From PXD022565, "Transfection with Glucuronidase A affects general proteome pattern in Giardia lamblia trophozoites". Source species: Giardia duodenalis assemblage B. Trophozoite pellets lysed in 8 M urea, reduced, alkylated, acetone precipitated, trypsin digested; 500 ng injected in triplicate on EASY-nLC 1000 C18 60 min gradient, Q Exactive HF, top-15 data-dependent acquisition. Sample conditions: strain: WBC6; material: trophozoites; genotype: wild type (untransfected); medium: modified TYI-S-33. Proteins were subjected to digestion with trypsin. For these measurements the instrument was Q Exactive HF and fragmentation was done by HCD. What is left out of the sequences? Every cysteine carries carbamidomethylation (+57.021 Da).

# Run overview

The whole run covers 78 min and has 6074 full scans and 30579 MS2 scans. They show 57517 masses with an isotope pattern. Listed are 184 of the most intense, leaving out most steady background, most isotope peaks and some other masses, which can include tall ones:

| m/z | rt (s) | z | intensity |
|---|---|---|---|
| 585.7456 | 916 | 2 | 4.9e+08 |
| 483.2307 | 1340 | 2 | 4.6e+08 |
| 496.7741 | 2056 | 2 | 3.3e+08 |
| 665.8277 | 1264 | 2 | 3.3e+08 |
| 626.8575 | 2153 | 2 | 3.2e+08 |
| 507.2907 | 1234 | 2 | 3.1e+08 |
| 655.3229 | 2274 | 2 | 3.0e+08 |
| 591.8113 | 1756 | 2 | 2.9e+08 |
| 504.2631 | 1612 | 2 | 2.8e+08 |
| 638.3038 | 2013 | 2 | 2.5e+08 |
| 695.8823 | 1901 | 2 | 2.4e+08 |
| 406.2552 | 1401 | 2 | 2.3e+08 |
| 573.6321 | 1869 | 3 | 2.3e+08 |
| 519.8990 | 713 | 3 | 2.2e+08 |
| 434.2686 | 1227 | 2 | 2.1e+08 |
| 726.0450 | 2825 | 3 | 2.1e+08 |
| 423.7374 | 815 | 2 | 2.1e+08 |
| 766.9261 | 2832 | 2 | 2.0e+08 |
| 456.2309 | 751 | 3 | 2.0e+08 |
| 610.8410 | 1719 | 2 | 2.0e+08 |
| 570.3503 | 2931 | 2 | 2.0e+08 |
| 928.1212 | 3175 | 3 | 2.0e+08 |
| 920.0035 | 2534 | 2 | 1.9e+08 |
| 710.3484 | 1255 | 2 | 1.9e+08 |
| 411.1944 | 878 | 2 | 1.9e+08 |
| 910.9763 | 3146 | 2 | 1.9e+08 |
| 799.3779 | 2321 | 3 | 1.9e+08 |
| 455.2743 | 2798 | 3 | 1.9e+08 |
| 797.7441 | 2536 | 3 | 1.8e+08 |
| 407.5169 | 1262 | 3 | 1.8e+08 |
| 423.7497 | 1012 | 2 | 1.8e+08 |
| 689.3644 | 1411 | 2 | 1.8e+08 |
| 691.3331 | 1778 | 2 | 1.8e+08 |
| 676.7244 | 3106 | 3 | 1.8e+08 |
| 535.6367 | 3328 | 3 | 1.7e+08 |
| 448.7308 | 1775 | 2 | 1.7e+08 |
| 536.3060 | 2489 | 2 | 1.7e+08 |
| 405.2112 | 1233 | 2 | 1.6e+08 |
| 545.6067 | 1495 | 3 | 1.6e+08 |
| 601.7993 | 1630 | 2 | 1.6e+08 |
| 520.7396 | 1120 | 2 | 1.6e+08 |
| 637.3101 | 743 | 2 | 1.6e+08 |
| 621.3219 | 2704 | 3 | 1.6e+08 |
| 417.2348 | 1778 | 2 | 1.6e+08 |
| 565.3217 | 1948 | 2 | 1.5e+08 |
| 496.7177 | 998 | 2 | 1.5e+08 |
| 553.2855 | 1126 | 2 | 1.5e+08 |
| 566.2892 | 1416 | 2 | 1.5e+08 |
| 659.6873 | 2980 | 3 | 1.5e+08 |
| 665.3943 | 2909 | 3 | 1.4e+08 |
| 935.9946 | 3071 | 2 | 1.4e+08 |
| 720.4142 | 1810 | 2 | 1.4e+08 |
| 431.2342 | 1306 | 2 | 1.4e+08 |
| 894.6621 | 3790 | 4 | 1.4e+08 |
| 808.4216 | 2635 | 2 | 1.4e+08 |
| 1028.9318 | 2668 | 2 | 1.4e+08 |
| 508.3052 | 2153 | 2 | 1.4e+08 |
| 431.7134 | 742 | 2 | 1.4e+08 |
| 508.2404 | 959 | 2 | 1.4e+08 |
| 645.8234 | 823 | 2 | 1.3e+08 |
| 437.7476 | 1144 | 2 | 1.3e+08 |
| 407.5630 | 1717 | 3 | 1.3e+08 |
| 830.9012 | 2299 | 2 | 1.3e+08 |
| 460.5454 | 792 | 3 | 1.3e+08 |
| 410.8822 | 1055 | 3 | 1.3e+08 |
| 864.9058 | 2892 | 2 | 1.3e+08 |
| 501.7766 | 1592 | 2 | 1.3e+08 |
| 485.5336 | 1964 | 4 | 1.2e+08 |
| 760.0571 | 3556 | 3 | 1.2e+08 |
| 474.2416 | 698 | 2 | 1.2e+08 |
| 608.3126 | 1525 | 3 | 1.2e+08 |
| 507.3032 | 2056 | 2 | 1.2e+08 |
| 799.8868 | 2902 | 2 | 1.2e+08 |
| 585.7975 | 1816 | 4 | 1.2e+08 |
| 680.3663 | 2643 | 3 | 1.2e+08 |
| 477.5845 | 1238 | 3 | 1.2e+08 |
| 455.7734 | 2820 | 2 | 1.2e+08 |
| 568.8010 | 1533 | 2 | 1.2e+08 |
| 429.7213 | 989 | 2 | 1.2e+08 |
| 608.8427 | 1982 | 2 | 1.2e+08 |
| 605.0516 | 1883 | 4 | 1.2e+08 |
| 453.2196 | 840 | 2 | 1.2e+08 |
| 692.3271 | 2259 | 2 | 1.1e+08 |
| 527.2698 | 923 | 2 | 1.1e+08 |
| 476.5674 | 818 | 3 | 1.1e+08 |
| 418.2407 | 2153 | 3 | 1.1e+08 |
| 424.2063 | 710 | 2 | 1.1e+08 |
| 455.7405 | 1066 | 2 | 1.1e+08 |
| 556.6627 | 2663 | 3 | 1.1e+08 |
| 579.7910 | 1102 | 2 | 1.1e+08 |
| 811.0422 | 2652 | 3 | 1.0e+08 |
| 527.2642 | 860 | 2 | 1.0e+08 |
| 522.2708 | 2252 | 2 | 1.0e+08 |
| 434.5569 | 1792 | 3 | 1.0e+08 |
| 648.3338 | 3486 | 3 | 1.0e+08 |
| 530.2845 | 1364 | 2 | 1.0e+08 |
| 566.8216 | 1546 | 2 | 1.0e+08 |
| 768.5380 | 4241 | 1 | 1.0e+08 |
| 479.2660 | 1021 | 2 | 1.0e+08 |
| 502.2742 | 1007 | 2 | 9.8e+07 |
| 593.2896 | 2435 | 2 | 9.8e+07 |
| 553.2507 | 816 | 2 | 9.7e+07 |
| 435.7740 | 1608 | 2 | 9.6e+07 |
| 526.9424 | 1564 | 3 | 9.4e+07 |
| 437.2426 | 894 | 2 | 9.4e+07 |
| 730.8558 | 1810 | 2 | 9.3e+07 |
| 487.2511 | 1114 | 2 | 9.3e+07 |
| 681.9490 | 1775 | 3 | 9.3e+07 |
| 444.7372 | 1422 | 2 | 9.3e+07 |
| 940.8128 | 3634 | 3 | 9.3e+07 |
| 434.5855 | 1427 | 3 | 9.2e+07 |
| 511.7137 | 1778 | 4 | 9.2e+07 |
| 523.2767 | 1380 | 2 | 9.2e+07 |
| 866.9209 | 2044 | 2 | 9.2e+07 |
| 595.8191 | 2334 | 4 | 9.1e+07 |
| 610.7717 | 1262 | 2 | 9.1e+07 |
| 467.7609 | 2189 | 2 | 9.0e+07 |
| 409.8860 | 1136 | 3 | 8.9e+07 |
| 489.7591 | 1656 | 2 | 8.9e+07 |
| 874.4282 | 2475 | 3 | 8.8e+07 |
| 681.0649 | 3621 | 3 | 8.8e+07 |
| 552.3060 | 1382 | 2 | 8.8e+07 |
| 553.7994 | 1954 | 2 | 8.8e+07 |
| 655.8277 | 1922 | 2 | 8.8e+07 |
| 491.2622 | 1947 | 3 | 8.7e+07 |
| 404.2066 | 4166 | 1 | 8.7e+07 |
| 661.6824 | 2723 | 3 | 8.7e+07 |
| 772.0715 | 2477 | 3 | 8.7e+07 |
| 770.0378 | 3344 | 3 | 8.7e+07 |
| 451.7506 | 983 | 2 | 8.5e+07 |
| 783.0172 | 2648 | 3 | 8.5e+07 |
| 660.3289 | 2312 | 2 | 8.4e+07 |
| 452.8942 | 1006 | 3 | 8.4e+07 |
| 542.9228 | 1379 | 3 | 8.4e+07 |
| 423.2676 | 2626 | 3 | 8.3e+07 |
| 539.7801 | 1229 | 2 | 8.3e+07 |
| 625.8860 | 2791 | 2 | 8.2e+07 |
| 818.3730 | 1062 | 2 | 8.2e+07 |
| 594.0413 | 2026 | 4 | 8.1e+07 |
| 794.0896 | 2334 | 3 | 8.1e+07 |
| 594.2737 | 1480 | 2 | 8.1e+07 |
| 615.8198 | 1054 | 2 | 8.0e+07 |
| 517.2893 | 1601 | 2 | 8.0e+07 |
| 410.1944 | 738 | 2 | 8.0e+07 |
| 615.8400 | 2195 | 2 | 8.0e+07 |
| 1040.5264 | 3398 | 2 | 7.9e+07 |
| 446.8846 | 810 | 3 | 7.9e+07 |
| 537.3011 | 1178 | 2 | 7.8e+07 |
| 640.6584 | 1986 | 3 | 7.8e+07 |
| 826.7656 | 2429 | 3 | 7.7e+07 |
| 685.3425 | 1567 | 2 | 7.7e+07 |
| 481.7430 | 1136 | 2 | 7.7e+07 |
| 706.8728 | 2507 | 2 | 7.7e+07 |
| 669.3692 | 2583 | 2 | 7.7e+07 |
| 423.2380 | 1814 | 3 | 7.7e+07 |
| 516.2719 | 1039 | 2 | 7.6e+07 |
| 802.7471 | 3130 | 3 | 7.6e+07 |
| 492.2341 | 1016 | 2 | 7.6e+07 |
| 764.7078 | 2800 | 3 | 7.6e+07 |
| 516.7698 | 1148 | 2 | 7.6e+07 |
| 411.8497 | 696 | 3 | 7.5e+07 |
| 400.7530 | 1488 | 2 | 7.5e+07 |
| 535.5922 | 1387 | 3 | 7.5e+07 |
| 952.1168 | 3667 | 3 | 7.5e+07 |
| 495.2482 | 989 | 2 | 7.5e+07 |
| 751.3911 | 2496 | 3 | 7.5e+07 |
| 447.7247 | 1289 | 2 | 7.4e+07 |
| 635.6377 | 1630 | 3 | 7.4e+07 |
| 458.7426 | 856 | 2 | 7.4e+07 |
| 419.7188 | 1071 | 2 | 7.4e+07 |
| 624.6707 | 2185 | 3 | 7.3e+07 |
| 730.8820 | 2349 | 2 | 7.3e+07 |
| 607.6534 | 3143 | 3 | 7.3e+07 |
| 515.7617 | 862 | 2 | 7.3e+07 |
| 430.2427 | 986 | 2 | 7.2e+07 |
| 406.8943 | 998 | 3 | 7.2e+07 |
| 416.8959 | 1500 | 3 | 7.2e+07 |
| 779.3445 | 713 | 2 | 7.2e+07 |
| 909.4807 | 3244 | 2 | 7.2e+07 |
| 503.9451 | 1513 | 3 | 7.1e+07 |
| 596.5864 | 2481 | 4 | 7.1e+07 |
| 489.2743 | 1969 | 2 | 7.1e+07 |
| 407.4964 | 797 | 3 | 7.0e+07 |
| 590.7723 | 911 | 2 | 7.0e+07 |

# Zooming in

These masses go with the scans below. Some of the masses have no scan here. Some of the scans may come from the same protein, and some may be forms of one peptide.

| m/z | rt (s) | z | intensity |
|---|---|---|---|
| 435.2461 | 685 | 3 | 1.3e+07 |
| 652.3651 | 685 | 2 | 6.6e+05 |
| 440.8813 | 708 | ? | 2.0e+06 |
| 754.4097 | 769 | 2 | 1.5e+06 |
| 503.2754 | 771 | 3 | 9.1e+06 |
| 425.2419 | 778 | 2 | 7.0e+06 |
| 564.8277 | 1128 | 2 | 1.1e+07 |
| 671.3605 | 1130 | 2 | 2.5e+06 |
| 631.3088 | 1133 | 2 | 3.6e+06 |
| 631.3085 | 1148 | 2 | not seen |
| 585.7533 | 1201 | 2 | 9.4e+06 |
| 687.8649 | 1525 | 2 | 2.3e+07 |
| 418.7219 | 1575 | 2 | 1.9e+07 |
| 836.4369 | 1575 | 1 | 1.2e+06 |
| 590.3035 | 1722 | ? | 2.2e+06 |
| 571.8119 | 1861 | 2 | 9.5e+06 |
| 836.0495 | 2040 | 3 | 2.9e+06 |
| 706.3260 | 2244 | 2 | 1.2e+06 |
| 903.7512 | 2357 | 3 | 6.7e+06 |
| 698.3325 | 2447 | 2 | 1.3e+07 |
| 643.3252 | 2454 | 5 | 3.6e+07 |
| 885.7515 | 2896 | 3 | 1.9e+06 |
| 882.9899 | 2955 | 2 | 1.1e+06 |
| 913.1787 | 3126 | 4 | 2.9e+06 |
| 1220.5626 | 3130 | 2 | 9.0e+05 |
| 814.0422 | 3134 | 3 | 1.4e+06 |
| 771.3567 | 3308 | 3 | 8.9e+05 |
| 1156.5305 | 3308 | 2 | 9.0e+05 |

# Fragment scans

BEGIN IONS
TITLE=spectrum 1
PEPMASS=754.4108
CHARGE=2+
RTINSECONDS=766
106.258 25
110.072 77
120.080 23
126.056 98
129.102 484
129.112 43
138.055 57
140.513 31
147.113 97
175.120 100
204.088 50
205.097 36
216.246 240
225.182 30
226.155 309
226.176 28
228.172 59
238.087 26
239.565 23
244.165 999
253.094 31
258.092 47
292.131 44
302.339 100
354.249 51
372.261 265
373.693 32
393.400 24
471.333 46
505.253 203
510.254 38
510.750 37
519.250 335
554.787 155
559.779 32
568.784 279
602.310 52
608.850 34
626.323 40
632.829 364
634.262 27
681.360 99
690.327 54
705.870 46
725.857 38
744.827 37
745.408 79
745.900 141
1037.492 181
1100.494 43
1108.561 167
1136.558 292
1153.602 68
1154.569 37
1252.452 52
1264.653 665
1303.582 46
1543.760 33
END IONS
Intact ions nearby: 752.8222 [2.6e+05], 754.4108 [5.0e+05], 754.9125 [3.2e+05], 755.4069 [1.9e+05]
Likeliest peptide: FGSPGRPNSHVKPK (high, 99%)
From: LSU ribosomal protein L18E (QR46_4298, A0A132NNS1)
Peak annotations: imm. H (110.072) | imm. F (120.080) | y(1)-18 (129.102) | imm. R (129.112) | y(1) (147.113) | b(2) (205.097) | y(2)-18 (226.155) | int(VK) (228.172) | y(2) (244.165) | b(3) (292.131) | y(3)-18 (354.249) | y(3) (372.261) | y(4) (471.333) | b(10)^2+ (519.250) | b(11)-18^2+ (559.779) | b(11)^2+ (568.784) | b(6) (602.310) | y(11)^2+ (608.850) | b(12)^2+ (632.829) | b(13)^2+ (681.360) | prec-18^2+ (745.408) | prec-17^2+ (745.900) | b(10) (1037.492) | a(11) (1108.561) | b(11) (1136.558) | b(12) (1264.653)

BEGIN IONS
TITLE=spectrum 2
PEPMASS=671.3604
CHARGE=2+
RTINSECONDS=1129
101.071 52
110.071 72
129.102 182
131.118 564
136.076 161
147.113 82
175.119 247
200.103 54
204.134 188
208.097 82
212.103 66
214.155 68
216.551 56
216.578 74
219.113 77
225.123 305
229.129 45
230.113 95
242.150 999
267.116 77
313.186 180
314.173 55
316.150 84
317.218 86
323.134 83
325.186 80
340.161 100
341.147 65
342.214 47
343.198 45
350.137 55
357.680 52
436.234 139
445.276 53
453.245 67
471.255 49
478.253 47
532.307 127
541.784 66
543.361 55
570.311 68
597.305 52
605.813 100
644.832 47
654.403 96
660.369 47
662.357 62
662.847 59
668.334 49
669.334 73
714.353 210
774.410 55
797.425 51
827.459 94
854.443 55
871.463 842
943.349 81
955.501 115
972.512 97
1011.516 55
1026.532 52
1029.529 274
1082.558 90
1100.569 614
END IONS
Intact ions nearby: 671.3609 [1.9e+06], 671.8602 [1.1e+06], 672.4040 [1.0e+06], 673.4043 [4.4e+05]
Likeliest peptide: LQAGTPNQSQLGK (high, 99%)
Peak annotations: imm. Q (101.071) | y(1)-18 (129.102) | y(1) (147.113) | int(QA) (200.103) | y(2) (204.134) | int(PN) (212.103) | a(2) (214.155) | b(2)-17 (225.123) | int(AGT) (230.113) | b(2) (242.150) | b(3) (313.186) | y(3) (317.218) | int(PNQ) (340.161) | y(8)^2+ (436.234) | y(4) (445.276) | b(5)-18 (453.245) | b(5) (471.255) | y(5) (532.307) | y(11)-18^2+ (541.784) | y(12)-18^2+ (605.813) | y(6) (660.369) | prec-18^2+ (662.357) | prec-17^2+ (662.847) | int(PNQSQL) (668.334) | y(7) (774.410) | y(8)-17 (854.443) | y(8) (871.463) | y(9) (972.512) | y(10)-18 (1011.516) | y(10) (1029.529) | y(11)-18 (1082.558) | y(11) (1100.569)
Probably mixed in: SDLASAKDELHR/2 at m/z 671.34, with y(1) (175.119) | b(3) (316.150) | y(5) (669.334) | y(6) (797.425) | y(9) (1026.532)

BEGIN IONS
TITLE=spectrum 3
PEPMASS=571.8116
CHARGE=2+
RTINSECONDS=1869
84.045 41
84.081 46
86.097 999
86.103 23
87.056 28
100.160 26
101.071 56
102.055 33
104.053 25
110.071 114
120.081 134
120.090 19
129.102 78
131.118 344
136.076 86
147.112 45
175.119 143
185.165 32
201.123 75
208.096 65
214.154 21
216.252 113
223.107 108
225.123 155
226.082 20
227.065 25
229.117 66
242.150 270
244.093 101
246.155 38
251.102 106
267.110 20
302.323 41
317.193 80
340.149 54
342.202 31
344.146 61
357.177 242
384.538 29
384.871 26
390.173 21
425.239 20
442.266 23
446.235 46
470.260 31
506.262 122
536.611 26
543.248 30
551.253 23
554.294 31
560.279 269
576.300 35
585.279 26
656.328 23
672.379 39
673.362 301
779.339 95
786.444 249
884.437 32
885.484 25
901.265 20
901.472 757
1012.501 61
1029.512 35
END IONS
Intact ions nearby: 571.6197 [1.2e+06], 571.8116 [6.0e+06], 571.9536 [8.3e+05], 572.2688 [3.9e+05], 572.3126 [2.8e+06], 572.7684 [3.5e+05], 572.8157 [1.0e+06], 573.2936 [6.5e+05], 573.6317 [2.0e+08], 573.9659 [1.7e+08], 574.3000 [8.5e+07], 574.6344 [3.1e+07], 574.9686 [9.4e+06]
Likeliest peptide: LQDLLNEAAR (high, 99%)
Peak annotations: imm. E-18 (84.045) | imm. L/I (86.097) | imm. N (87.056) | imm. Q (101.071) | imm. E (102.055) | y(1) (175.119) | int(DL-28) (201.123) | a(2) (214.154) | b(2)-17 (225.123) | int(DL) (229.117) | b(2) (242.150) | int(QD) (244.093) | y(2) (246.155) | y(3) (317.193) | b(3)-17 (340.149) | int(DLL) (342.202) | b(3) (357.177) | a(4) (442.266) | y(4) (446.235) | b(4) (470.260) | y(9)-18^2+ (506.262) | y(5)-17 (543.248) | y(5) (560.279) | y(6) (673.362) | y(7) (786.444) | y(8) (901.472) | y(9)-17 (1012.501)

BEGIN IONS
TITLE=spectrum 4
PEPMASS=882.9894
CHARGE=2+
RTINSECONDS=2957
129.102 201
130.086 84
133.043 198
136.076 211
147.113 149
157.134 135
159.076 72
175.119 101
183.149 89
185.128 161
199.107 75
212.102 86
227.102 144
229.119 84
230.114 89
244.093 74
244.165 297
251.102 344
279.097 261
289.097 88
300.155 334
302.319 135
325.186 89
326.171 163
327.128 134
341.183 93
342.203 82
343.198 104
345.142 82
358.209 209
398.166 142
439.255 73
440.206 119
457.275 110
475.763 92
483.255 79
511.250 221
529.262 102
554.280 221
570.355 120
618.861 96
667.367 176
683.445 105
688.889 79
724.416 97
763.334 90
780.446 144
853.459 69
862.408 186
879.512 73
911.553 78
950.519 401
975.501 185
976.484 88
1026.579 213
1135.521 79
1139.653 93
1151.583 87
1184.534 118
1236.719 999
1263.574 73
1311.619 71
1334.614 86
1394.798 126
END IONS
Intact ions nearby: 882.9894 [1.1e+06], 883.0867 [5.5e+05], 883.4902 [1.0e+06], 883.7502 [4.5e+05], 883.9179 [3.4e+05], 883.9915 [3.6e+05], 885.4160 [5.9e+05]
Likeliest peptide: LADAGTPIDLDIIVNPK (high, 99%)
Peak annotations: y(1)-18 (129.102) | y(1)-17 (130.086) | y(1) (147.113) | a(2) (157.134) | int(GT) (159.076) | b(2) (185.128) | int(TP) (199.107) | int(NP) (212.102) | int(ID) (229.119) | int(AGT) (230.114) | int(DAG) (244.093) | y(2) (244.165) | b(3) (300.155) | int(PID) (326.171) | y(3)-17 (341.183) | int(IDL) (342.203) | int(DAGT) (345.142) | y(3) (358.209) | int(PIDL) (439.255) | y(4) (457.275) | b(6)-18 (511.250) | b(6) (529.262) | int(PIDLD) (554.280) | y(5) (570.355) | y(11)^2+ (618.861) | int(PIDLDI) (667.367) | y(6) (683.445) | y(13)-18^2+ (688.889) | y(14)-18^2+ (724.416) | y(8) (911.553) | y(9) (1026.579) | y(10) (1139.653) | y(11) (1236.719) | y(13) (1394.798)

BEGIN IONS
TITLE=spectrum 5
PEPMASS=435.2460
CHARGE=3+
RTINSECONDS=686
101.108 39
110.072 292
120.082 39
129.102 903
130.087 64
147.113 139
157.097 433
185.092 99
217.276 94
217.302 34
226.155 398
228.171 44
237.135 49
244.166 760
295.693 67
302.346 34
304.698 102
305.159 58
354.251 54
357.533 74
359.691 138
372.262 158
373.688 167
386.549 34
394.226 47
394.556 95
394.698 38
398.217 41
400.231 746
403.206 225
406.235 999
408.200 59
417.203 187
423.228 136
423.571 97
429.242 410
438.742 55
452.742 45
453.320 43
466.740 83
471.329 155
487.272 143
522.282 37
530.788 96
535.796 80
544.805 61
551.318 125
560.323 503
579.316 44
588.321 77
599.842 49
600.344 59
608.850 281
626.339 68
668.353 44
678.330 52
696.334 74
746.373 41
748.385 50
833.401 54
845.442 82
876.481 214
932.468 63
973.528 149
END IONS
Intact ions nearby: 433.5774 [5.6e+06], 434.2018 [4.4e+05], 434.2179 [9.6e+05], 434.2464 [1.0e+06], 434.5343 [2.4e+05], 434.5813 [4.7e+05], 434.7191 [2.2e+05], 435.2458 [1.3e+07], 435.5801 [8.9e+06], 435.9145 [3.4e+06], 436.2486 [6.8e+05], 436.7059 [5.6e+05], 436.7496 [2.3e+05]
Against scan 1, the neutral mass is about 204.09 Da lighter. The peaks in common include scan 1's y(1), y(2), y(3), y(4) and y(11)^2+. Shifted by that mass, divided by the ion's charge: that scan's b(6) to 398.217 (b(4) here), b(10) to 833.401 (b(8) here), b(10)^2+ to 417.203 (b(8)^2+ here), b(11) to 932.468 (b(9) here), b(11)^2+ to 466.740 (b(9)^2+ here).
Likeliest peptide: SPGRPNSHVKPK (high, 99%)
From: LSU ribosomal protein L18E (QR46_4298, A0A132NNS1)
Peak annotations: imm. K (101.108) | imm. H (110.072) | y(1)-18 (129.102) | y(1)-17 (130.087) | y(1) (147.113) | a(2) (157.097) | b(2) (185.092) | y(2)-18 (226.155) | int(VK) (228.171) | int(HV) (237.135) | y(2) (244.166) | y(5)^2+ (304.698) | b(6)^2+ (305.159) | y(3)-18 (354.251) | y(3) (372.262) | b(4) (398.217) | y(11)^3+ (406.235) | b(8)-18^2+ (408.200) | b(8)^2+ (417.203) | prec-18^3+ (429.242) | y(4)-18 (453.320) | b(9)^2+ (466.740) | y(4) (471.329) | int(PGRPN) (522.282) | b(10)^2+ (530.788) | y(10)-18^2+ (551.318) | y(10)^2+ (560.323) | b(11)^2+ (579.316) | y(11)-18^2+ (599.842) | y(11)-18^2+ 13C (600.344) | y(11)^2+ (608.850) | b(7)-18 (678.330) | b(8) (833.401) | b(9) (932.468)

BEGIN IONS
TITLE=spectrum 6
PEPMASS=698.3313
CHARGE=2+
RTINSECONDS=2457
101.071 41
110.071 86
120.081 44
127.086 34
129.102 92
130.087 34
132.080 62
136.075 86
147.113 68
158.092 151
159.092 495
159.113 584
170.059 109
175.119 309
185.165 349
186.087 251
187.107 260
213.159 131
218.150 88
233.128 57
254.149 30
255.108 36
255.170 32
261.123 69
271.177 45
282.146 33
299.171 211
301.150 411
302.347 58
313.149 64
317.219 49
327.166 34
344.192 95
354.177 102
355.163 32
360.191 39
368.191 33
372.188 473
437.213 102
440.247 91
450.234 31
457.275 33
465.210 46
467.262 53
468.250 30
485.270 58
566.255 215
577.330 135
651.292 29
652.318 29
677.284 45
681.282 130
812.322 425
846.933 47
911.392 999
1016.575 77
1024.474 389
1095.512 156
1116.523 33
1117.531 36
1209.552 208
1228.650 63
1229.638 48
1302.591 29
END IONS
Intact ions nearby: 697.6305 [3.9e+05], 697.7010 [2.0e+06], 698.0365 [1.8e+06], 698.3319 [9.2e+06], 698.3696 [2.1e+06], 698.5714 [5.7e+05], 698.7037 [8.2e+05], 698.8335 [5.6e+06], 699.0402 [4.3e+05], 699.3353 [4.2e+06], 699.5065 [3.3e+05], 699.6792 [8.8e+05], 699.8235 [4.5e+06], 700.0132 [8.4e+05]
Likeliest peptide: SVNAIVMDEFDR (high, 99%)
Peak annotations: imm. F (120.081) | y(1)-17 (158.092) | a(2) (159.113) | y(1) (175.119) | int(IV-28) (185.165) | int(NA) (186.087) | b(2) (187.107) | int(IV) (213.159) | int(NAI) (299.171) | b(3) (301.150) | a(4) (344.192) | b(4)-18 (354.177) | b(4)-17 (355.163) | b(4) (372.188) | y(3) (437.213) | a(5) (457.275) | b(5)-18 (467.262) | b(5) (485.270) | y(4) (566.255) | y(5) (681.282) | y(6) (812.322) | y(7) (911.392) | y(8) (1024.474) | y(9) (1095.512) | y(10) (1209.552)

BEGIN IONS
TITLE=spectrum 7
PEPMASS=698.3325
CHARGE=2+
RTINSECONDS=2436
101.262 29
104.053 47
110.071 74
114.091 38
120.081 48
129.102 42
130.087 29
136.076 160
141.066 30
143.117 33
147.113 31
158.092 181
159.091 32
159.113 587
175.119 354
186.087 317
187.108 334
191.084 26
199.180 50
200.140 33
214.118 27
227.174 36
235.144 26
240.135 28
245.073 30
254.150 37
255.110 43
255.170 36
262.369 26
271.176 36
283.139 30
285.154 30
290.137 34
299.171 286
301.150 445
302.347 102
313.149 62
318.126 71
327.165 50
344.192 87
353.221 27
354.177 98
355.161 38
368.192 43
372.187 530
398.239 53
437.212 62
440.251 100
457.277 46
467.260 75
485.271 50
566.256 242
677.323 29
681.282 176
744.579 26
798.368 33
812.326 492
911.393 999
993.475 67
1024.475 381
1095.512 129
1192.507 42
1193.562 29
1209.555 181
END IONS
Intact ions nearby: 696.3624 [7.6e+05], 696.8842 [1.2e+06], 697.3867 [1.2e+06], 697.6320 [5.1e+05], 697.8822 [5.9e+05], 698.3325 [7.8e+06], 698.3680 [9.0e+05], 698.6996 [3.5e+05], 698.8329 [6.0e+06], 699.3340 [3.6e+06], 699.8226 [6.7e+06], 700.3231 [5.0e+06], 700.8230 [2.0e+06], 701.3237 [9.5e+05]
The same precursor as scan 6 and at about the same time. Recurring here: scan 6's y(3), y(4), y(5), y(6), y(7), y(8), y(9) and y(10).
Likeliest peptide: SVNAIVMDEFDR (high, 99%)
Peak annotations: imm. M (104.053) | imm. F (120.081) | y(1)-17 (158.092) | a(2) (159.113) | y(1) (175.119) | int(NA) (186.087) | b(2) (187.108) | int(VN) (214.118) | b(3)-18 (283.139) | int(VNA) (285.154) | int(NAI) (299.171) | b(3) (301.150) | a(4) (344.192) | b(4)-18 (354.177) | b(4)-17 (355.161) | b(4) (372.187) | int(VNAI) (398.239) | y(3) (437.212) | a(5) (457.277) | b(5)-18 (467.260) | b(5) (485.271) | y(4) (566.256) | y(5) (681.282) | y(6) (812.326) | y(7) (911.393) | y(8) (1024.475) | y(9) (1095.512) | y(10) (1209.555)

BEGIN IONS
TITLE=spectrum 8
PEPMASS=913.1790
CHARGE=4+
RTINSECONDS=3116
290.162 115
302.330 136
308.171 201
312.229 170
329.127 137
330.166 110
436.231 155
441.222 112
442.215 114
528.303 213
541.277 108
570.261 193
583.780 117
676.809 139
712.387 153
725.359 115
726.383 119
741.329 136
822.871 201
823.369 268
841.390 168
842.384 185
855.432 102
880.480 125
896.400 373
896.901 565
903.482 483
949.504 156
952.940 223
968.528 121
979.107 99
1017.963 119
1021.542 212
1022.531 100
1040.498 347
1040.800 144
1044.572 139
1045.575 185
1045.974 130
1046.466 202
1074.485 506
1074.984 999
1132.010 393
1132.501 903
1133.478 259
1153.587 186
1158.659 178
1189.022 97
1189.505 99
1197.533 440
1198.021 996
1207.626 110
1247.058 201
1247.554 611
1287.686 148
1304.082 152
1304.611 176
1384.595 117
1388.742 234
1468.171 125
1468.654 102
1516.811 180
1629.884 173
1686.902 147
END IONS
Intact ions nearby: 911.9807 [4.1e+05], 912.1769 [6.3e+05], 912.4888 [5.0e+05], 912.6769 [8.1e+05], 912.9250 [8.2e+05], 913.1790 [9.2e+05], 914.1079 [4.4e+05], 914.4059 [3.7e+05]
Likeliest peptide: VVLTDPSPACIVM[Oxidation]DGGEIFYEGDPIDRDEHER isolated at M+2 (fairly high, 90%)
Peak annotations: b(3) (312.229) | y(3) (441.222) | b(5) (528.303) | y(4) (570.261) | y(9)^2+ (583.780) | b(7) (712.387) | y(6)-18 (823.369) | y(6) (841.390) | b(9) (880.480) | b(10) (1040.498) | y(27)^3+ (1040.800) | b(11) (1153.587) | y(20)-18^2+ (1189.505) | y(23)^2+ (1384.595) | y(25)^2+ (1468.654)

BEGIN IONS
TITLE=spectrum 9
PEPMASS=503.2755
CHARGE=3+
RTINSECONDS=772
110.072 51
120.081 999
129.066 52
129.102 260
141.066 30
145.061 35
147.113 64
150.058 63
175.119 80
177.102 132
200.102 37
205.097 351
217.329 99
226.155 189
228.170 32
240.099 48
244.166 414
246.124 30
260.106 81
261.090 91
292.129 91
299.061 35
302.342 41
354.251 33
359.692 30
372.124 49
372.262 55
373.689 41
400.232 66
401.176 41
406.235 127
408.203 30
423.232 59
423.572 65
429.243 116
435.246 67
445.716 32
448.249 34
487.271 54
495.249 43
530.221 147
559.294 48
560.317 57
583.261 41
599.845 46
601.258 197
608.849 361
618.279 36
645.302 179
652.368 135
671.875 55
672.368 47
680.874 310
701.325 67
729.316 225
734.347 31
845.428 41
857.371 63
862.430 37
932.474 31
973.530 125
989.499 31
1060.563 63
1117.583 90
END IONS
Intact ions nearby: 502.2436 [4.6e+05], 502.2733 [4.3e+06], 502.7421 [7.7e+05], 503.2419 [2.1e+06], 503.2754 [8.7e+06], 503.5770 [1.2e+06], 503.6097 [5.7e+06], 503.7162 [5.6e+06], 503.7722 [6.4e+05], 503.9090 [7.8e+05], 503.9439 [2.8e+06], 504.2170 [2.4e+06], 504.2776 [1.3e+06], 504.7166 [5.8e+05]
Same neutral mass as scan 1, in a different charge state and at about the same time. The peaks in common include that scan's b(2), b(3), y(1), y(2), y(3) and y(11)^2+.
Likeliest peptide: FGSPGRPNSHVKPK (high, 99%)
From: LSU ribosomal protein L18E (QR46_4298, A0A132NNS1)
Peak annotations: imm. H (110.072) | imm. F (120.081) | y(1)-18 (129.102) | int(GS) (145.061) | y(1) (147.113) | a(2) (177.102) | b(2) (205.097) | y(2)-18 (226.155) | int(VK) (228.170) | y(2) (244.166) | b(3) (292.129) | y(3)-18 (354.251) | y(3) (372.262) | y(11)^3+ (406.235) | y(12)^3+ (435.246) | y(10)^2+ (560.317) | y(11)-18^2+ (599.845) | y(11)^2+ (608.849) | y(12)^2+ (652.368) | y(13)-18^2+ (671.875) | y(13)-17^2+ (672.368) | y(13)^2+ (680.874)
Probably mixed in: REDEAQQM/2 at m/z 503.72, with y(1) (150.058) | b(3) (401.176) | b(4) (530.221) | b(5) (601.258) | b(6) (729.316) | b(7) (857.371)

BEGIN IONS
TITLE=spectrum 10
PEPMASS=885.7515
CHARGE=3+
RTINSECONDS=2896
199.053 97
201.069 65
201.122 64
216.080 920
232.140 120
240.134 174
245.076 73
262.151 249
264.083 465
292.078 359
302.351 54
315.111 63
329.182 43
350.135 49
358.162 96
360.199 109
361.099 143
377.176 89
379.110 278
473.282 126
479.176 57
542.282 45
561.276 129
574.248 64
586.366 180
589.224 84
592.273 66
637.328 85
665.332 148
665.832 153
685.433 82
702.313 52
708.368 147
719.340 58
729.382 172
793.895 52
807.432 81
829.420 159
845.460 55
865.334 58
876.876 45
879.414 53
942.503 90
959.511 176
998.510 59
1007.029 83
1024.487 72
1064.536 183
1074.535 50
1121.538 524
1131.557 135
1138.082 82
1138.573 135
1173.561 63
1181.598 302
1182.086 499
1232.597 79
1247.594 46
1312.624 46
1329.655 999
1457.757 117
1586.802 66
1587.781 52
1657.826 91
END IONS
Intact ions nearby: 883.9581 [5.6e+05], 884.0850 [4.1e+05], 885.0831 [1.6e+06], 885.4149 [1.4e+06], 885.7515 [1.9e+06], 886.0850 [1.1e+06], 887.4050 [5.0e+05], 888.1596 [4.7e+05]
Likeliest peptide: CMSFDELLAEKPTGDNCVLLQGR isolated at M+2 (high, 99%)
From: LSU ribosomal protein L18E (QR46_4298, A0A132NNS1)
Peak annotations: y(2) (232.140) | int(DE) (245.076) | a(2) (264.083) | b(2) (292.078) | int(AEK) (329.182) | int(SFD) (350.135) | int(DEL) (358.162) | y(3) (360.199) | b(3)-18 (361.099) | b(3) (379.110) | y(4) (473.282) | int(SFDE) (479.176) | y(5) (586.366) | y(12)^2+ (665.332) | y(12)^2+ 13C (665.832) | y(6) (685.433) | b(12)-18^2+ (702.313) | y(13)^2+ (729.382) | y(14)^2+ (793.895) | y(15)^2+ (829.420) | y(7) (845.460) | prec-17^3+ (879.414) | y(17)^2+ (942.503) | y(8) (959.511) | y(18)-17^2+ (998.510) | y(18)^2+ (1007.029) | y(19)^2+ (1064.536) | y(9) (1074.535) | y(10) (1131.557) | y(20)^2+ (1138.082) | y(21)^2+ (1181.598) | y(11) (1232.597) | y(12)-17 (1312.624) | y(12) (1329.655) | y(13) (1457.757) | y(14) (1586.802) | y(15) (1657.826)

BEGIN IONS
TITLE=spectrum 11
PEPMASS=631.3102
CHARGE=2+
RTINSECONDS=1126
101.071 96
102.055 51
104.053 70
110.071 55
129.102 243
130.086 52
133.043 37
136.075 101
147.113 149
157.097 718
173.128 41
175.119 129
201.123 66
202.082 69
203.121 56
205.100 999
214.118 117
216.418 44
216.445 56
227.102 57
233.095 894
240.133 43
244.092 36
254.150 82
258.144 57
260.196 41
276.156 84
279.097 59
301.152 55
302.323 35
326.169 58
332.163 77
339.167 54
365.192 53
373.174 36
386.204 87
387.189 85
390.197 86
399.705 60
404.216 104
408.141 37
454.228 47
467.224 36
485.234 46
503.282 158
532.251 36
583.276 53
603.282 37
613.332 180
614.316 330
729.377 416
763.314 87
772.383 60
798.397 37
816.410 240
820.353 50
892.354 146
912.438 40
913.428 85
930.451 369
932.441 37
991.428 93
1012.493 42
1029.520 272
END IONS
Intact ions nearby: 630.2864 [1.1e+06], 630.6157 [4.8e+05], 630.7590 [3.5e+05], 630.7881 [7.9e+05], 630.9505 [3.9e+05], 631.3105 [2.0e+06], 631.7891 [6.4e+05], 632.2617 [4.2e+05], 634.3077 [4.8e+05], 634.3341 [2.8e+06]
Likeliest peptide: TMVNSPEVQEK (high, 99%)
Peak annotations: imm. Q (101.071) | imm. E (102.055) | imm. M (104.053) | y(1)-18 (129.102) | y(1)-17 (130.086) | y(1) (147.113) | int(NS) (202.082) | a(2) (205.100) | int(VN) (214.118) | int(PE) (227.102) | b(2) (233.095) | y(2)-18 (258.144) | y(2) (276.156) | int(VNS) (301.152) | int(PEV) (326.169) | b(3) (332.163) | y(6)^2+ (365.192) | y(3)-18 (386.204) | y(3)-17 (387.189) | y(7)-18^2+ (399.705) | y(3) (404.216) | int(PEVQ) (454.228) | y(4) (503.282) | int(PEVQE) (583.276) | y(5)-18 (614.316) | y(6) (729.377) | y(7)-18 (798.397) | y(7) (816.410) | y(8)-18 (912.438) | y(8)-17 (913.428) | y(8) (930.451) | y(9)-17 (1012.493) | y(9) (1029.520)

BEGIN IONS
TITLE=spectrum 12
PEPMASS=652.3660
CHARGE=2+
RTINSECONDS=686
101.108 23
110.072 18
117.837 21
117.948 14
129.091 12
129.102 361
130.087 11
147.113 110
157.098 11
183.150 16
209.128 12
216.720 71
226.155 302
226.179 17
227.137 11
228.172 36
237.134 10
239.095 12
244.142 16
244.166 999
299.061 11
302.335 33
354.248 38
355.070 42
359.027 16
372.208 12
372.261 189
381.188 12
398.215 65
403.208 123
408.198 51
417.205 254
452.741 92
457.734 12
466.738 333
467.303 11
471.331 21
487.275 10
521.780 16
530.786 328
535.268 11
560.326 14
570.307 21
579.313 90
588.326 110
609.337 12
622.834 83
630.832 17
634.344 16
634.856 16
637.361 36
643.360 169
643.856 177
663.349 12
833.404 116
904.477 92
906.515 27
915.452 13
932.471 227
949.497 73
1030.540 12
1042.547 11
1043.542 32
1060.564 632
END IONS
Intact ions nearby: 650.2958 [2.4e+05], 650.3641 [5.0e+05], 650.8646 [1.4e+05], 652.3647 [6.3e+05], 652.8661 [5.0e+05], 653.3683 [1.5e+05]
Same neutral mass as scan 5, at another charge and at about the same time. Recurring here: scan 5's b(9)^2+, b(10)^2+, b(11)^2+, y(1), y(2), y(3), y(4) and y(10)^2+.
Likeliest peptide: SPGRPNSHVKPK (high, 99%)
From: LSU ribosomal protein L18E (QR46_4298, A0A132NNS1)
Peak annotations: imm. K (101.108) | imm. H (110.072) | y(1)-18 (129.102) | y(1)-17 (130.087) | y(1) (147.113) | a(2) (157.098) | y(2)-18 (226.155) | y(2)-17 (227.137) | int(VK) (228.172) | int(HV) (237.134) | y(2) (244.166) | y(3)-18 (354.248) | y(3) (372.261) | b(4)-17 (381.188) | b(4) (398.215) | b(8)-18^2+ (408.198) | b(8)^2+ (417.205) | b(9)-18^2+ (457.734) | b(9)^2+ (466.738) | y(4) (471.331) | b(10)-18^2+ (521.780) | b(10)^2+ (530.786) | y(10)^2+ (560.326) | b(11)-18^2+ (570.307) | b(11)^2+ (579.313) | prec-18^2+ (643.360) | prec-17^2+ (643.856) | b(8) (833.404) | a(9) (904.477) | y(8) (906.515) | b(9)-17 (915.452) | b(9) (932.471) | b(10)-18 (1042.547) | b(10)-17 (1043.542) | b(10) (1060.564)

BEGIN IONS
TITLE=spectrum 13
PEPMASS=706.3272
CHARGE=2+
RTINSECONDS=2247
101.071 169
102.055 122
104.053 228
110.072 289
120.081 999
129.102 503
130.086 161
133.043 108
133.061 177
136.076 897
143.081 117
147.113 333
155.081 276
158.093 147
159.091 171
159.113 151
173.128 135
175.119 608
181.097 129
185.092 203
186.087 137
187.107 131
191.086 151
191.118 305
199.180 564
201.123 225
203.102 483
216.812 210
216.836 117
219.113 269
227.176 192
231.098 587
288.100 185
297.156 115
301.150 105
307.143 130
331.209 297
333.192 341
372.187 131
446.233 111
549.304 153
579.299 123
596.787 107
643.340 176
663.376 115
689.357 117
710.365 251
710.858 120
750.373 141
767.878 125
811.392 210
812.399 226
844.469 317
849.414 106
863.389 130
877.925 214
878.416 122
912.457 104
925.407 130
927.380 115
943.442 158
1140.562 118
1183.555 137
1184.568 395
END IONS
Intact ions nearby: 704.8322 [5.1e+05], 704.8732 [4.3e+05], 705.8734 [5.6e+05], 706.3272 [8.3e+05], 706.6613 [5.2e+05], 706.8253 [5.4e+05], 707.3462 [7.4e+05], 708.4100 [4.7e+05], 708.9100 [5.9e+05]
Compared with scan 7, the neutral mass is about 15.99 Da heavier. Recurring here: that scan's b(2), b(3), b(4) and y(1). Moved by the same mass: that scan's y(7) to 927.380.
Likeliest peptide: SVNAIVM[Oxidation]DEFDR (fairly high, 90%)
Peak annotations: imm. E (102.055) | imm. M (104.053) | imm. F (120.081) | y(1)-17 (158.093) | a(2) (159.113) | y(1) (175.119) | b(2) (187.107) | b(3) (301.150) | b(4) (372.187) | y(7)-64 (863.389) | y(7) (927.380)

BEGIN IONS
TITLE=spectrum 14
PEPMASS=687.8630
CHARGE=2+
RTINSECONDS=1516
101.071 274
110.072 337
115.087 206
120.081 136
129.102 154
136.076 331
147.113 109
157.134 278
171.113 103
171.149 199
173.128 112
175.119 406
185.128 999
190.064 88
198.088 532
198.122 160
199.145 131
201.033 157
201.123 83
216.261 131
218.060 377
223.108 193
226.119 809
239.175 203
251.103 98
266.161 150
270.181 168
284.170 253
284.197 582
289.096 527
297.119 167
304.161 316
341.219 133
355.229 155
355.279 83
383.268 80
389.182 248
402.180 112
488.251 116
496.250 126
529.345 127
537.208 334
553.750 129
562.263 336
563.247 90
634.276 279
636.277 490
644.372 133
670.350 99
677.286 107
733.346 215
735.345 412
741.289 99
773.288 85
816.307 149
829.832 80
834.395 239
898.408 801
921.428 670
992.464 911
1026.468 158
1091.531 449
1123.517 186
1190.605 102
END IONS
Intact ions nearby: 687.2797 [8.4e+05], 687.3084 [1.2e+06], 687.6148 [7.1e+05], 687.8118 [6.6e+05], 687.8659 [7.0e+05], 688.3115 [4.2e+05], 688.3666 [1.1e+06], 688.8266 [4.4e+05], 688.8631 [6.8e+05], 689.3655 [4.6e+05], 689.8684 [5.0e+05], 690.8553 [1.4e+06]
Likeliest peptide: IAVVASTVTNDER (high, 99%)
From: LSU ribosomal protein L18E (QR46_4298, A0A132NNS1)
Peak annotations: a(2) (157.134) | y(1) (175.119) | b(2) (185.128) | int(AVV) (270.181) | b(3) (284.197) | y(2) (304.161) | int(AVVA) (341.219) | b(4) (383.268) | y(5) (634.276) | y(6) (733.346) | y(7) (834.395) | y(8) (921.428) | y(9) (992.464) | y(10) (1091.531) | y(11) (1190.605)

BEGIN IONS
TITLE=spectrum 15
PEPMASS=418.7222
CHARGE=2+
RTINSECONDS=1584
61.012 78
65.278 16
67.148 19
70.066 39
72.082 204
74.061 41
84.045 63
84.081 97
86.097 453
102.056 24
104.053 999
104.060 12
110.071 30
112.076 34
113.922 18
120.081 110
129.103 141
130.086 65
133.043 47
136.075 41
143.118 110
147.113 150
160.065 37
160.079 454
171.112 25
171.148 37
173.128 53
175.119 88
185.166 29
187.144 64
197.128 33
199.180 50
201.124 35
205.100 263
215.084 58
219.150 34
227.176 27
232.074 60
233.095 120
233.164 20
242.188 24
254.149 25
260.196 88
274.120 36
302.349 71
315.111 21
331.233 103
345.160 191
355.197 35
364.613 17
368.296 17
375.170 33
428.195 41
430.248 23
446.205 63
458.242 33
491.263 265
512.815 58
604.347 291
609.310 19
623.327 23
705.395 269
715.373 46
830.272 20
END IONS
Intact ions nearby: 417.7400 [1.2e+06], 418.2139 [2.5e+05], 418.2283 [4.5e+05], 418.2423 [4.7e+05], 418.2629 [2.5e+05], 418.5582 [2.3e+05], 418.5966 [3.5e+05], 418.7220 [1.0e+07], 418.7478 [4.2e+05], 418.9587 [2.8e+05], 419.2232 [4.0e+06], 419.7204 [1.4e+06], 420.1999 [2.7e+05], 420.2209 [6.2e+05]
Likeliest peptide: MTICALK (high, 99%)
From: LSU ribosomal protein L18E (QR46_4298, A0A132NNS1)
Peak annotations: imm. T (74.061) | imm. K-17 (84.081) | imm. L/I (86.097) | imm. M (104.053) | y(1)-18 (129.103) | y(1)-17 (130.086) | imm. C(cam) (133.043) | y(1) (147.113) | a(2) (205.100) | b(2)-18 (215.084) | int(CA) (232.074) | b(2) (233.095) | y(2)-18 (242.188) | y(2) (260.196) | int(IC) (274.120) | y(3) (331.233) | int(ICA) (345.160) | int(TIC) (375.170) | int(TICA) (446.205) | int(ICAL) (458.242) | y(4) (491.263) | y(5) (604.347) | y(6) (705.395)

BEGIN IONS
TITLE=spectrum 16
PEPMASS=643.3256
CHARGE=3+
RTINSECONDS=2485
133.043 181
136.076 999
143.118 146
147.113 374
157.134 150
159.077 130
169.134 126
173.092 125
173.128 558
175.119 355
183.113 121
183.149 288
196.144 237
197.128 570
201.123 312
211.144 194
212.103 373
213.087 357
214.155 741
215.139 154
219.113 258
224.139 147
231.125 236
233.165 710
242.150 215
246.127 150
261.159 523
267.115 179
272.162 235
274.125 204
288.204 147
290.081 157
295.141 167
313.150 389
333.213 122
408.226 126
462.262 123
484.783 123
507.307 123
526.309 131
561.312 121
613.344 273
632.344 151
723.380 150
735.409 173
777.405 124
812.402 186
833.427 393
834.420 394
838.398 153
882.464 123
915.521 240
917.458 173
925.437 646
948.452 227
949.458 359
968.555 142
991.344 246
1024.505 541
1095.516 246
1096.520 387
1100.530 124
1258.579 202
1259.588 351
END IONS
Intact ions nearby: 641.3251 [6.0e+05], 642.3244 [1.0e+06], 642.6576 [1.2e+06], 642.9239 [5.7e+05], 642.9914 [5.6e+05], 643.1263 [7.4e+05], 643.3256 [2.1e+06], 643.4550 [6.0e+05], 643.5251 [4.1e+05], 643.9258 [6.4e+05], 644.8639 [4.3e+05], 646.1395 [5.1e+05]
Likeliest peptide: QLPNTLYFDGYSTHLR isolated at M+3 (high, 98%)
Peak annotations: imm. Y (136.076) | y(1) (175.119) | a(2) (214.155) | b(2)-18 (224.139) | b(2) (242.150) | y(2) (288.204) | int(PNT-18) (295.141) | int(PNT) (313.150) | y(4) (526.309) | y(5) (613.344) | y(7) (833.427) | y(8) (948.452) | y(8) 13C (949.458) | y(9) (1095.516) | y(9) 13C (1096.520) | y(10) (1258.579) | y(10) 13C (1259.588)

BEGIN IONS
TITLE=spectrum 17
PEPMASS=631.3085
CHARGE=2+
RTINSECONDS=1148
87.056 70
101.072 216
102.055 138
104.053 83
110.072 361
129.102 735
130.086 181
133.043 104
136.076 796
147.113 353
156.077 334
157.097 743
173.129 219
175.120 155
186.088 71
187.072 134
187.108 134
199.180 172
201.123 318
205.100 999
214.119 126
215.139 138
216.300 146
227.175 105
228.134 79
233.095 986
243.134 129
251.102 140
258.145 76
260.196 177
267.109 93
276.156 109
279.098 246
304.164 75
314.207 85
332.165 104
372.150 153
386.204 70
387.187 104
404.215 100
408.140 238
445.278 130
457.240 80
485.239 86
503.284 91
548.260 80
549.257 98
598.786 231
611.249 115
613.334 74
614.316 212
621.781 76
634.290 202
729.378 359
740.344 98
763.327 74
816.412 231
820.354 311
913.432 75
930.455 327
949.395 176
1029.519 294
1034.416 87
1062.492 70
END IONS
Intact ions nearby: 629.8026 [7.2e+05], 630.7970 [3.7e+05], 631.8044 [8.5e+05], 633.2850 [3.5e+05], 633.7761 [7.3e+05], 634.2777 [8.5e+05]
The same precursor as scan 11 and at about the same time. The peaks in common include that scan's y(1), y(2), y(3), y(4), y(6), y(7), y(8) and y(9).
Likeliest peptide: TMVNSPEVQEK (high, 99%)
Peak annotations: imm. N (87.056) | imm. Q (101.072) | imm. E (102.055) | imm. M (104.053) | y(1)-18 (129.102) | y(1)-17 (130.086) | y(1) (147.113) | a(2) (205.100) | b(2) (233.095) | y(2)-18 (258.145) | y(2) (276.156) | b(3) (332.165) | y(3)-18 (386.204) | y(3)-17 (387.187) | y(3) (404.215) | y(4) (503.284) | y(5)-18 (614.316) | y(6) (729.378) | y(7) (816.412) | y(8)-17 (913.432) | y(8) (930.455) | y(9) (1029.519)

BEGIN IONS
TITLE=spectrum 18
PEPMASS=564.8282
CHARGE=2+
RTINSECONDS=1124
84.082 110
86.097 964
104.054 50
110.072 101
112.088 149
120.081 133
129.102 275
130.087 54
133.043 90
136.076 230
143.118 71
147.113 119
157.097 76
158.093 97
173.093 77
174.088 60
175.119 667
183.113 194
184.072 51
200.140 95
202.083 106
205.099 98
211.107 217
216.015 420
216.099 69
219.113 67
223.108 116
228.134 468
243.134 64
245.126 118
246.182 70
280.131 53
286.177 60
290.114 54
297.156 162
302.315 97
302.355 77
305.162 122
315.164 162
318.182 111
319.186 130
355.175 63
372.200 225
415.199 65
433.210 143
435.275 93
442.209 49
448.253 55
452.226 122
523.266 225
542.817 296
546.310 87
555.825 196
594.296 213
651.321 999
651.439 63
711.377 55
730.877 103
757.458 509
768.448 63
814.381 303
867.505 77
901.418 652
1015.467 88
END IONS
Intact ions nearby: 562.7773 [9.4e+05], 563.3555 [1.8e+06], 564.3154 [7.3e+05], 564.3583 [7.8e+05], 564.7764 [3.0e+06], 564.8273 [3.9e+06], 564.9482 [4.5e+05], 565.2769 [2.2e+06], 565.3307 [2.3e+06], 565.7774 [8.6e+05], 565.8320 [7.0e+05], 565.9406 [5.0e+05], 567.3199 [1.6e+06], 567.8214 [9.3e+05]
Likeliest peptide: TNRPVLSVSR (high, 99%)
From: LSU ribosomal protein L18E (QR46_4298, A0A132NNS1)
Peak annotations: imm. L/I (86.097) | imm. R-17 (112.088) | y(1)-17 (158.093) | y(1) (175.119) | b(2) (216.099) | y(2)-17 (245.126) | b(3)-17 (355.175) | b(3) (372.200) | y(4) (448.253) | b(4)-17 (452.226) | prec-18^2+ (555.825) | y(7) (757.458) | b(8) (867.505)
Probably mixed in: LNSYGAAYNR/2 at m/z 564.78, with b(2) (228.134) | b(3) (315.164) | y(4) (523.266) | y(5) (594.296) | y(6) (651.321) | y(7) (814.381) | y(8) (901.418) | y(9) (1015.467)

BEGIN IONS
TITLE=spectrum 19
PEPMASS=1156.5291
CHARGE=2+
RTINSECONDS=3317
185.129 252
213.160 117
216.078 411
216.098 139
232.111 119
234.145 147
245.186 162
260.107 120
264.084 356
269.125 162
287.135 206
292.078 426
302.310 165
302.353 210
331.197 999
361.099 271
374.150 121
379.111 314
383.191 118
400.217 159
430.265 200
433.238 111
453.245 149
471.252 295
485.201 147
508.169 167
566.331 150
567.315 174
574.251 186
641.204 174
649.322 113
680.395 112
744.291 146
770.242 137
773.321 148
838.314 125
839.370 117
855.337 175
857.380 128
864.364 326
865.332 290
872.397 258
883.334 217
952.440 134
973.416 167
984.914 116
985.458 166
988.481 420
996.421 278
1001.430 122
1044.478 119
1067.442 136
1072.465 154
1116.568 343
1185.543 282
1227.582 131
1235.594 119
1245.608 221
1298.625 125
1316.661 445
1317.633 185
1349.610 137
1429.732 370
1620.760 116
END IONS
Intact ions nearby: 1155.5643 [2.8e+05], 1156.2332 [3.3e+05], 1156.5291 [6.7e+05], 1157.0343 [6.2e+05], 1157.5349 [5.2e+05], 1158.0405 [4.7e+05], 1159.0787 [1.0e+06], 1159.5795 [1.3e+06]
Likeliest peptide: CMSFDELLAEKPTGDNCVLL (high, 99%)
From: LSU ribosomal protein L18E (QR46_4298, A0A132NNS1)
Peak annotations: y(2) (245.186) | a(2) (264.084) | b(2) (292.078) | b(3)-18 (361.099) | int(NCV) (374.150) | b(3) (379.111) | int(PTGDN) (485.201) | b(4)-18 (508.169) | b(5) (641.204) | b(6) (770.242) | b(15)-17^2+ (839.370) | a(7) (855.337) | b(7)-18 (865.332) | b(7) (883.334) | b(17)^2+ (984.914) | y(9) (988.481) | b(8) (996.421) | b(9) (1067.442) | y(10) (1116.568) | y(11)-18 (1227.582) | y(11) (1245.608) | y(12)-18 (1298.625) | y(12) (1316.661) | y(13) (1429.732)

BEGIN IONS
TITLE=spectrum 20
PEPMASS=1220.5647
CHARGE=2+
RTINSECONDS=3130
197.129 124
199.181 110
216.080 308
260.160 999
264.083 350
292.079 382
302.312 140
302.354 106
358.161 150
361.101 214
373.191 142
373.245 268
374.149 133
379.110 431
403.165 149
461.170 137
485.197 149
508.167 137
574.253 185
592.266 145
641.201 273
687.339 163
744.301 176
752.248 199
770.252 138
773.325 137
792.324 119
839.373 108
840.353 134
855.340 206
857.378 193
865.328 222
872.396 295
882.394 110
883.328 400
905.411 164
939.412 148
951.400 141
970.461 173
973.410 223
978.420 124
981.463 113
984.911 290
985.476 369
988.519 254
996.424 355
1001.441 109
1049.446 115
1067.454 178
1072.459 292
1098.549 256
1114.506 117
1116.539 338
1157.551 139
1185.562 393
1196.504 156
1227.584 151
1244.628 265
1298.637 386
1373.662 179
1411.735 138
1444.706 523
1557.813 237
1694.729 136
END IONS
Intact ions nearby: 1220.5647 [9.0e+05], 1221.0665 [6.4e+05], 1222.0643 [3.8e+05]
Relative to scan 19, the neutral mass is about 128.07 Da heavier. Shared peaks include that scan's b(2), b(3), b(5), b(6), b(7), b(8), b(9) and b(17)^2+. Moved by the same mass: that scan's y(9) to 1116.539 (y(10) here), y(10) to 1244.628 (y(11) here), y(11) to 1373.662 (y(12) here), y(12) to 1444.706 (y(13) here), y(13) to 1557.813 (y(14) here).
Likeliest peptide: CMSFDELLAEKPTGDNCVLLQ (high, 99%)
From: LSU ribosomal protein L18E (QR46_4298, A0A132NNS1)
Peak annotations: y(2) (260.160) | a(2) (264.083) | b(2) (292.079) | int(DEL) (358.161) | b(3)-18 (361.101) | int(CVL) (373.191) | y(3) (373.245) | int(NCV) (374.149) | b(3) (379.110) | int(PTGDN) (485.197) | b(4)-18 (508.167) | b(5) (641.201) | y(12)^2+ (687.339) | b(6)-18 (752.248) | b(6) (770.252) | b(15)-17^2+ (839.373) | a(7) (855.340) | b(7)-18 (865.328) | b(7) (883.328) | b(8)-18 (978.420) | b(17)^2+ (984.911) | b(8) (996.424) | b(9)-18 (1049.446) | b(9) (1067.454) | y(10) (1116.539) | b(10) (1196.504) | y(11)-17 (1227.584) | y(11) (1244.628) | y(12) (1373.662) | y(13) (1444.706) | y(14) (1557.813) | b(15) (1694.729)

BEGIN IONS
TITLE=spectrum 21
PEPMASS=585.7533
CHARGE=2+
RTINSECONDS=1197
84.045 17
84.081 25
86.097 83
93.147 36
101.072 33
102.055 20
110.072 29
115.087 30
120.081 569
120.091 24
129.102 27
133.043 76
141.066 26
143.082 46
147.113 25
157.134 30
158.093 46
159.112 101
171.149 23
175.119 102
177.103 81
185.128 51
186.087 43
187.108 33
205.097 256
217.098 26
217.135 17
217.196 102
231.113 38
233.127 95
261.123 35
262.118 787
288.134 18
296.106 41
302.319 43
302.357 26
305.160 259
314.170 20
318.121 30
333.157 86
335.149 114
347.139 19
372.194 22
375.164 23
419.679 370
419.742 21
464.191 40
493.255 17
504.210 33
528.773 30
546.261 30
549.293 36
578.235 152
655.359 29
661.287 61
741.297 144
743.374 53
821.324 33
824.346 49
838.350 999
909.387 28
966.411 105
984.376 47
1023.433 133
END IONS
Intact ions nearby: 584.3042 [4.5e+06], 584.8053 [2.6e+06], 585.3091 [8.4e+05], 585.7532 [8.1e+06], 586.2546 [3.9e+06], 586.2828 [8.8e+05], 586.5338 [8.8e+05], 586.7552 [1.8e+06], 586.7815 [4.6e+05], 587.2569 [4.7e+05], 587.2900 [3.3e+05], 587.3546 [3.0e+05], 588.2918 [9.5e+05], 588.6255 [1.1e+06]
Likeliest peptide: FGGAPYNECR (high, 99%)
Peak annotations: imm. E-18 (84.045) | imm. E (102.055) | imm. F (120.081) | imm. C(cam) (133.043) | y(1)-17 (158.093) | y(1) (175.119) | a(2) (177.103) | int(GGA) (186.087) | b(2) (205.097) | int(PY-28) (233.127) | int(PY) (261.123) | b(3) (262.118) | a(4) (305.160) | y(2)-17 (318.121) | b(4) (333.157) | y(2) (335.149) | int(PYN) (375.164) | y(6)^2+ (419.679) | y(3) (464.191) | int(PYNE) (504.210) | y(4) (578.235) | y(5) (741.297) | y(6)-17 (821.324) | y(6) (838.350) | y(7) (909.387) | y(8) (966.411) | y(9) (1023.433)

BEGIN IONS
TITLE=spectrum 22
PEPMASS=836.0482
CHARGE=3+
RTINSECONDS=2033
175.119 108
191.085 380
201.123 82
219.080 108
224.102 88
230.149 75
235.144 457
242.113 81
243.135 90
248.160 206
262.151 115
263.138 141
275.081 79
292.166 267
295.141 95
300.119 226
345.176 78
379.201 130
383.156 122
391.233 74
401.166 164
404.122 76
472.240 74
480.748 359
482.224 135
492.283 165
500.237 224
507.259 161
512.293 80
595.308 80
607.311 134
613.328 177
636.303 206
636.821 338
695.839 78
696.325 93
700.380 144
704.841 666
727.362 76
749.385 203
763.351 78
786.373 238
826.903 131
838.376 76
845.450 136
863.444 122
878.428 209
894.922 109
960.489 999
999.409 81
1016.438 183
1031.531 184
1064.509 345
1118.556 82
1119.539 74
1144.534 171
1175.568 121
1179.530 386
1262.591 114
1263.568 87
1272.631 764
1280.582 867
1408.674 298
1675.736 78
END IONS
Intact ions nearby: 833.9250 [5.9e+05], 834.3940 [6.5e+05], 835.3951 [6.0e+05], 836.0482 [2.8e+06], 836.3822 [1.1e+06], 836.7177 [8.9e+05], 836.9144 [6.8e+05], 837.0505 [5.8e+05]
Likeliest peptide: SMPSDTVLNCEPGSAPYSTHISR (high, 99%)
Peak annotations: y(1) (175.119) | a(2) (191.085) | b(2) (219.080) | int(PGS-18) (224.102) | int(PGS) (242.113) | y(2) (262.151) | int(PSD) (300.119) | int(PSDT) (401.166) | int(NCE) (404.122) | y(8)-17^2+ (472.240) | y(8)^2+ (480.748) | int(PSDTV) (500.237) | y(9)-18^2+ (507.259) | y(4) (512.293) | y(12)^2+ (636.821) | y(6) (700.380) | y(15)^2+ (838.376) | y(7) (863.444) | y(16)^2+ (894.922) | y(8) (960.489) | y(9) (1031.531) | y(10) (1118.556) | y(21)^2+ (1144.534) | y(11) (1175.568) | y(12) (1272.631) | y(15) (1675.736)

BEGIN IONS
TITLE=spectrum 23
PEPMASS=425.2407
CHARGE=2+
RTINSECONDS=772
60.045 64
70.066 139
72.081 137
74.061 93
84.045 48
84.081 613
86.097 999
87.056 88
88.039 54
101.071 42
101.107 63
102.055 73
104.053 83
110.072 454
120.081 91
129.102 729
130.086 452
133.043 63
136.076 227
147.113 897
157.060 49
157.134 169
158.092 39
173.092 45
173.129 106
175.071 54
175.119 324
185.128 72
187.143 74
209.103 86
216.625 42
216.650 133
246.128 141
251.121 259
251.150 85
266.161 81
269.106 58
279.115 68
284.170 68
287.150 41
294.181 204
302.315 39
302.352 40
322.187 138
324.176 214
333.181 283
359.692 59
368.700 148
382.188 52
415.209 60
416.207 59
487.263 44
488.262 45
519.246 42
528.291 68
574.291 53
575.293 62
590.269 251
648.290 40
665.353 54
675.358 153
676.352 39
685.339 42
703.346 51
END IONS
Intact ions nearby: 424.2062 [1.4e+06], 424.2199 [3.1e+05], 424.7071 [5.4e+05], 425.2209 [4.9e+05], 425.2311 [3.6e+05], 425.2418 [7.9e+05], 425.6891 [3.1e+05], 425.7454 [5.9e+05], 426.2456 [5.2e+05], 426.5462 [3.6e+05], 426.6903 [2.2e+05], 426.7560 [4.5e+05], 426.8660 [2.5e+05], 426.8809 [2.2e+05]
Likeliest peptide: LAHLMHK (high, 99%)
From: LSU ribosomal protein L18E (QR46_4298, A0A132NNS1)
Peak annotations: imm. K-17 (84.081) | imm. L/I (86.097) | imm. K (101.107) | imm. M (104.053) | imm. H (110.072) | y(1)-18 (129.102) | y(1)-17 (130.086) | y(1) (147.113) | a(2) (157.134) | b(2) (185.128) | int(AH) (209.103) | int(HL) (251.150) | y(2)-18 (266.161) | int(MH) (269.106) | y(2) (284.170) | b(3) (322.187) | y(5)^2+ (333.181) | y(6)^2+ (368.700) | int(HLM) (382.188) | y(3) (415.209) | int(HLMH) (519.246) | y(4) (528.291) | y(5) (665.353)

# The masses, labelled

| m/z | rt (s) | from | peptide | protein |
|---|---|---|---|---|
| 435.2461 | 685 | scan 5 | SPGRPNSHVKPK | LSU ribosomal protein L18E (A0A132NNS1) |
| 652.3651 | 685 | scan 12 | SPGRPNSHVKPK | LSU ribosomal protein L18E (A0A132NNS1) |
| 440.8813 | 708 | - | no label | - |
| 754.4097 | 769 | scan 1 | FGSPGRPNSHVKPK | LSU ribosomal protein L18E (A0A132NNS1) |
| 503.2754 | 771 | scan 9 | FGSPGRPNSHVKPK | LSU ribosomal protein L18E (A0A132NNS1) |
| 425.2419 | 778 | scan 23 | LAHLMHK | LSU ribosomal protein L18E (A0A132NNS1) |
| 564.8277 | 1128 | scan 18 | TNRPVLSVSR | LSU ribosomal protein L18E (A0A132NNS1) |
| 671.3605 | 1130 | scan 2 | LQAGTPNQSQLGK | - |
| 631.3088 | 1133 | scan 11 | TMVNSPEVQEK | - |
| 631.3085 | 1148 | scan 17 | TMVNSPEVQEK | - |
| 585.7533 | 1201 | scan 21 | FGGAPYNECR | - |
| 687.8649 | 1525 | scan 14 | IAVVASTVTNDER | LSU ribosomal protein L18E (A0A132NNS1) |
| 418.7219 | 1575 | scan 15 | MTICALK | LSU ribosomal protein L18E (A0A132NNS1) |
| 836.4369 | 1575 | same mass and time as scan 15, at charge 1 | MTICALK | LSU ribosomal protein L18E (A0A132NNS1) |
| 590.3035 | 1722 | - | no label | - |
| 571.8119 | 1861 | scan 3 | LQDLLNEAAR | - |
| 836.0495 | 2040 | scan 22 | SMPSDTVLNCEPGSAPYSTHISR | - |
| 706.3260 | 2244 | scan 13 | SVNAIVM[Oxidation]DEFDR | - |
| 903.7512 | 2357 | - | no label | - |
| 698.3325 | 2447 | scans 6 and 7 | SVNAIVMDEFDR | - |
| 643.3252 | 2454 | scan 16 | QLPNTLYFDGYSTHLR isolated at M+3 | - |
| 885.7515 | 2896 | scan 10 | CMSFDELLAEKPTGDNCVLLQGR isolated at M+2 | LSU ribosomal protein L18E (A0A132NNS1) |
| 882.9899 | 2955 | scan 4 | LADAGTPIDLDIIVNPK | - |
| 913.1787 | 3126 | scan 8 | VVLTDPSPACIVM[Oxidation]DGGEIFYEGDPIDRDEHER isolated at M+2 | - |
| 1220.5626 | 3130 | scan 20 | CMSFDELLAEKPTGDNCVLLQ | LSU ribosomal protein L18E (A0A132NNS1) |
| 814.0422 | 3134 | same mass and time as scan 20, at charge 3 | CMSFDELLAEKPTGDNCVLLQ | LSU ribosomal protein L18E (A0A132NNS1) |
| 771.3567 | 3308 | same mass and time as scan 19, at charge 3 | CMSFDELLAEKPTGDNCVLL | LSU ribosomal protein L18E (A0A132NNS1) |
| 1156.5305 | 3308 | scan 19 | CMSFDELLAEKPTGDNCVLL | LSU ribosomal protein L18E (A0A132NNS1) |

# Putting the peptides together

- Scans 1, 5, 9, 10, 12, 14, 15, 18, 19, 20 and 23: 9 peptides of LSU ribosomal protein L18E (QR46_4298, A0A132NNS1). These scans cover residues 57-73, 78-90, 97-103, 119-141 and 151-164 of its 179 residues.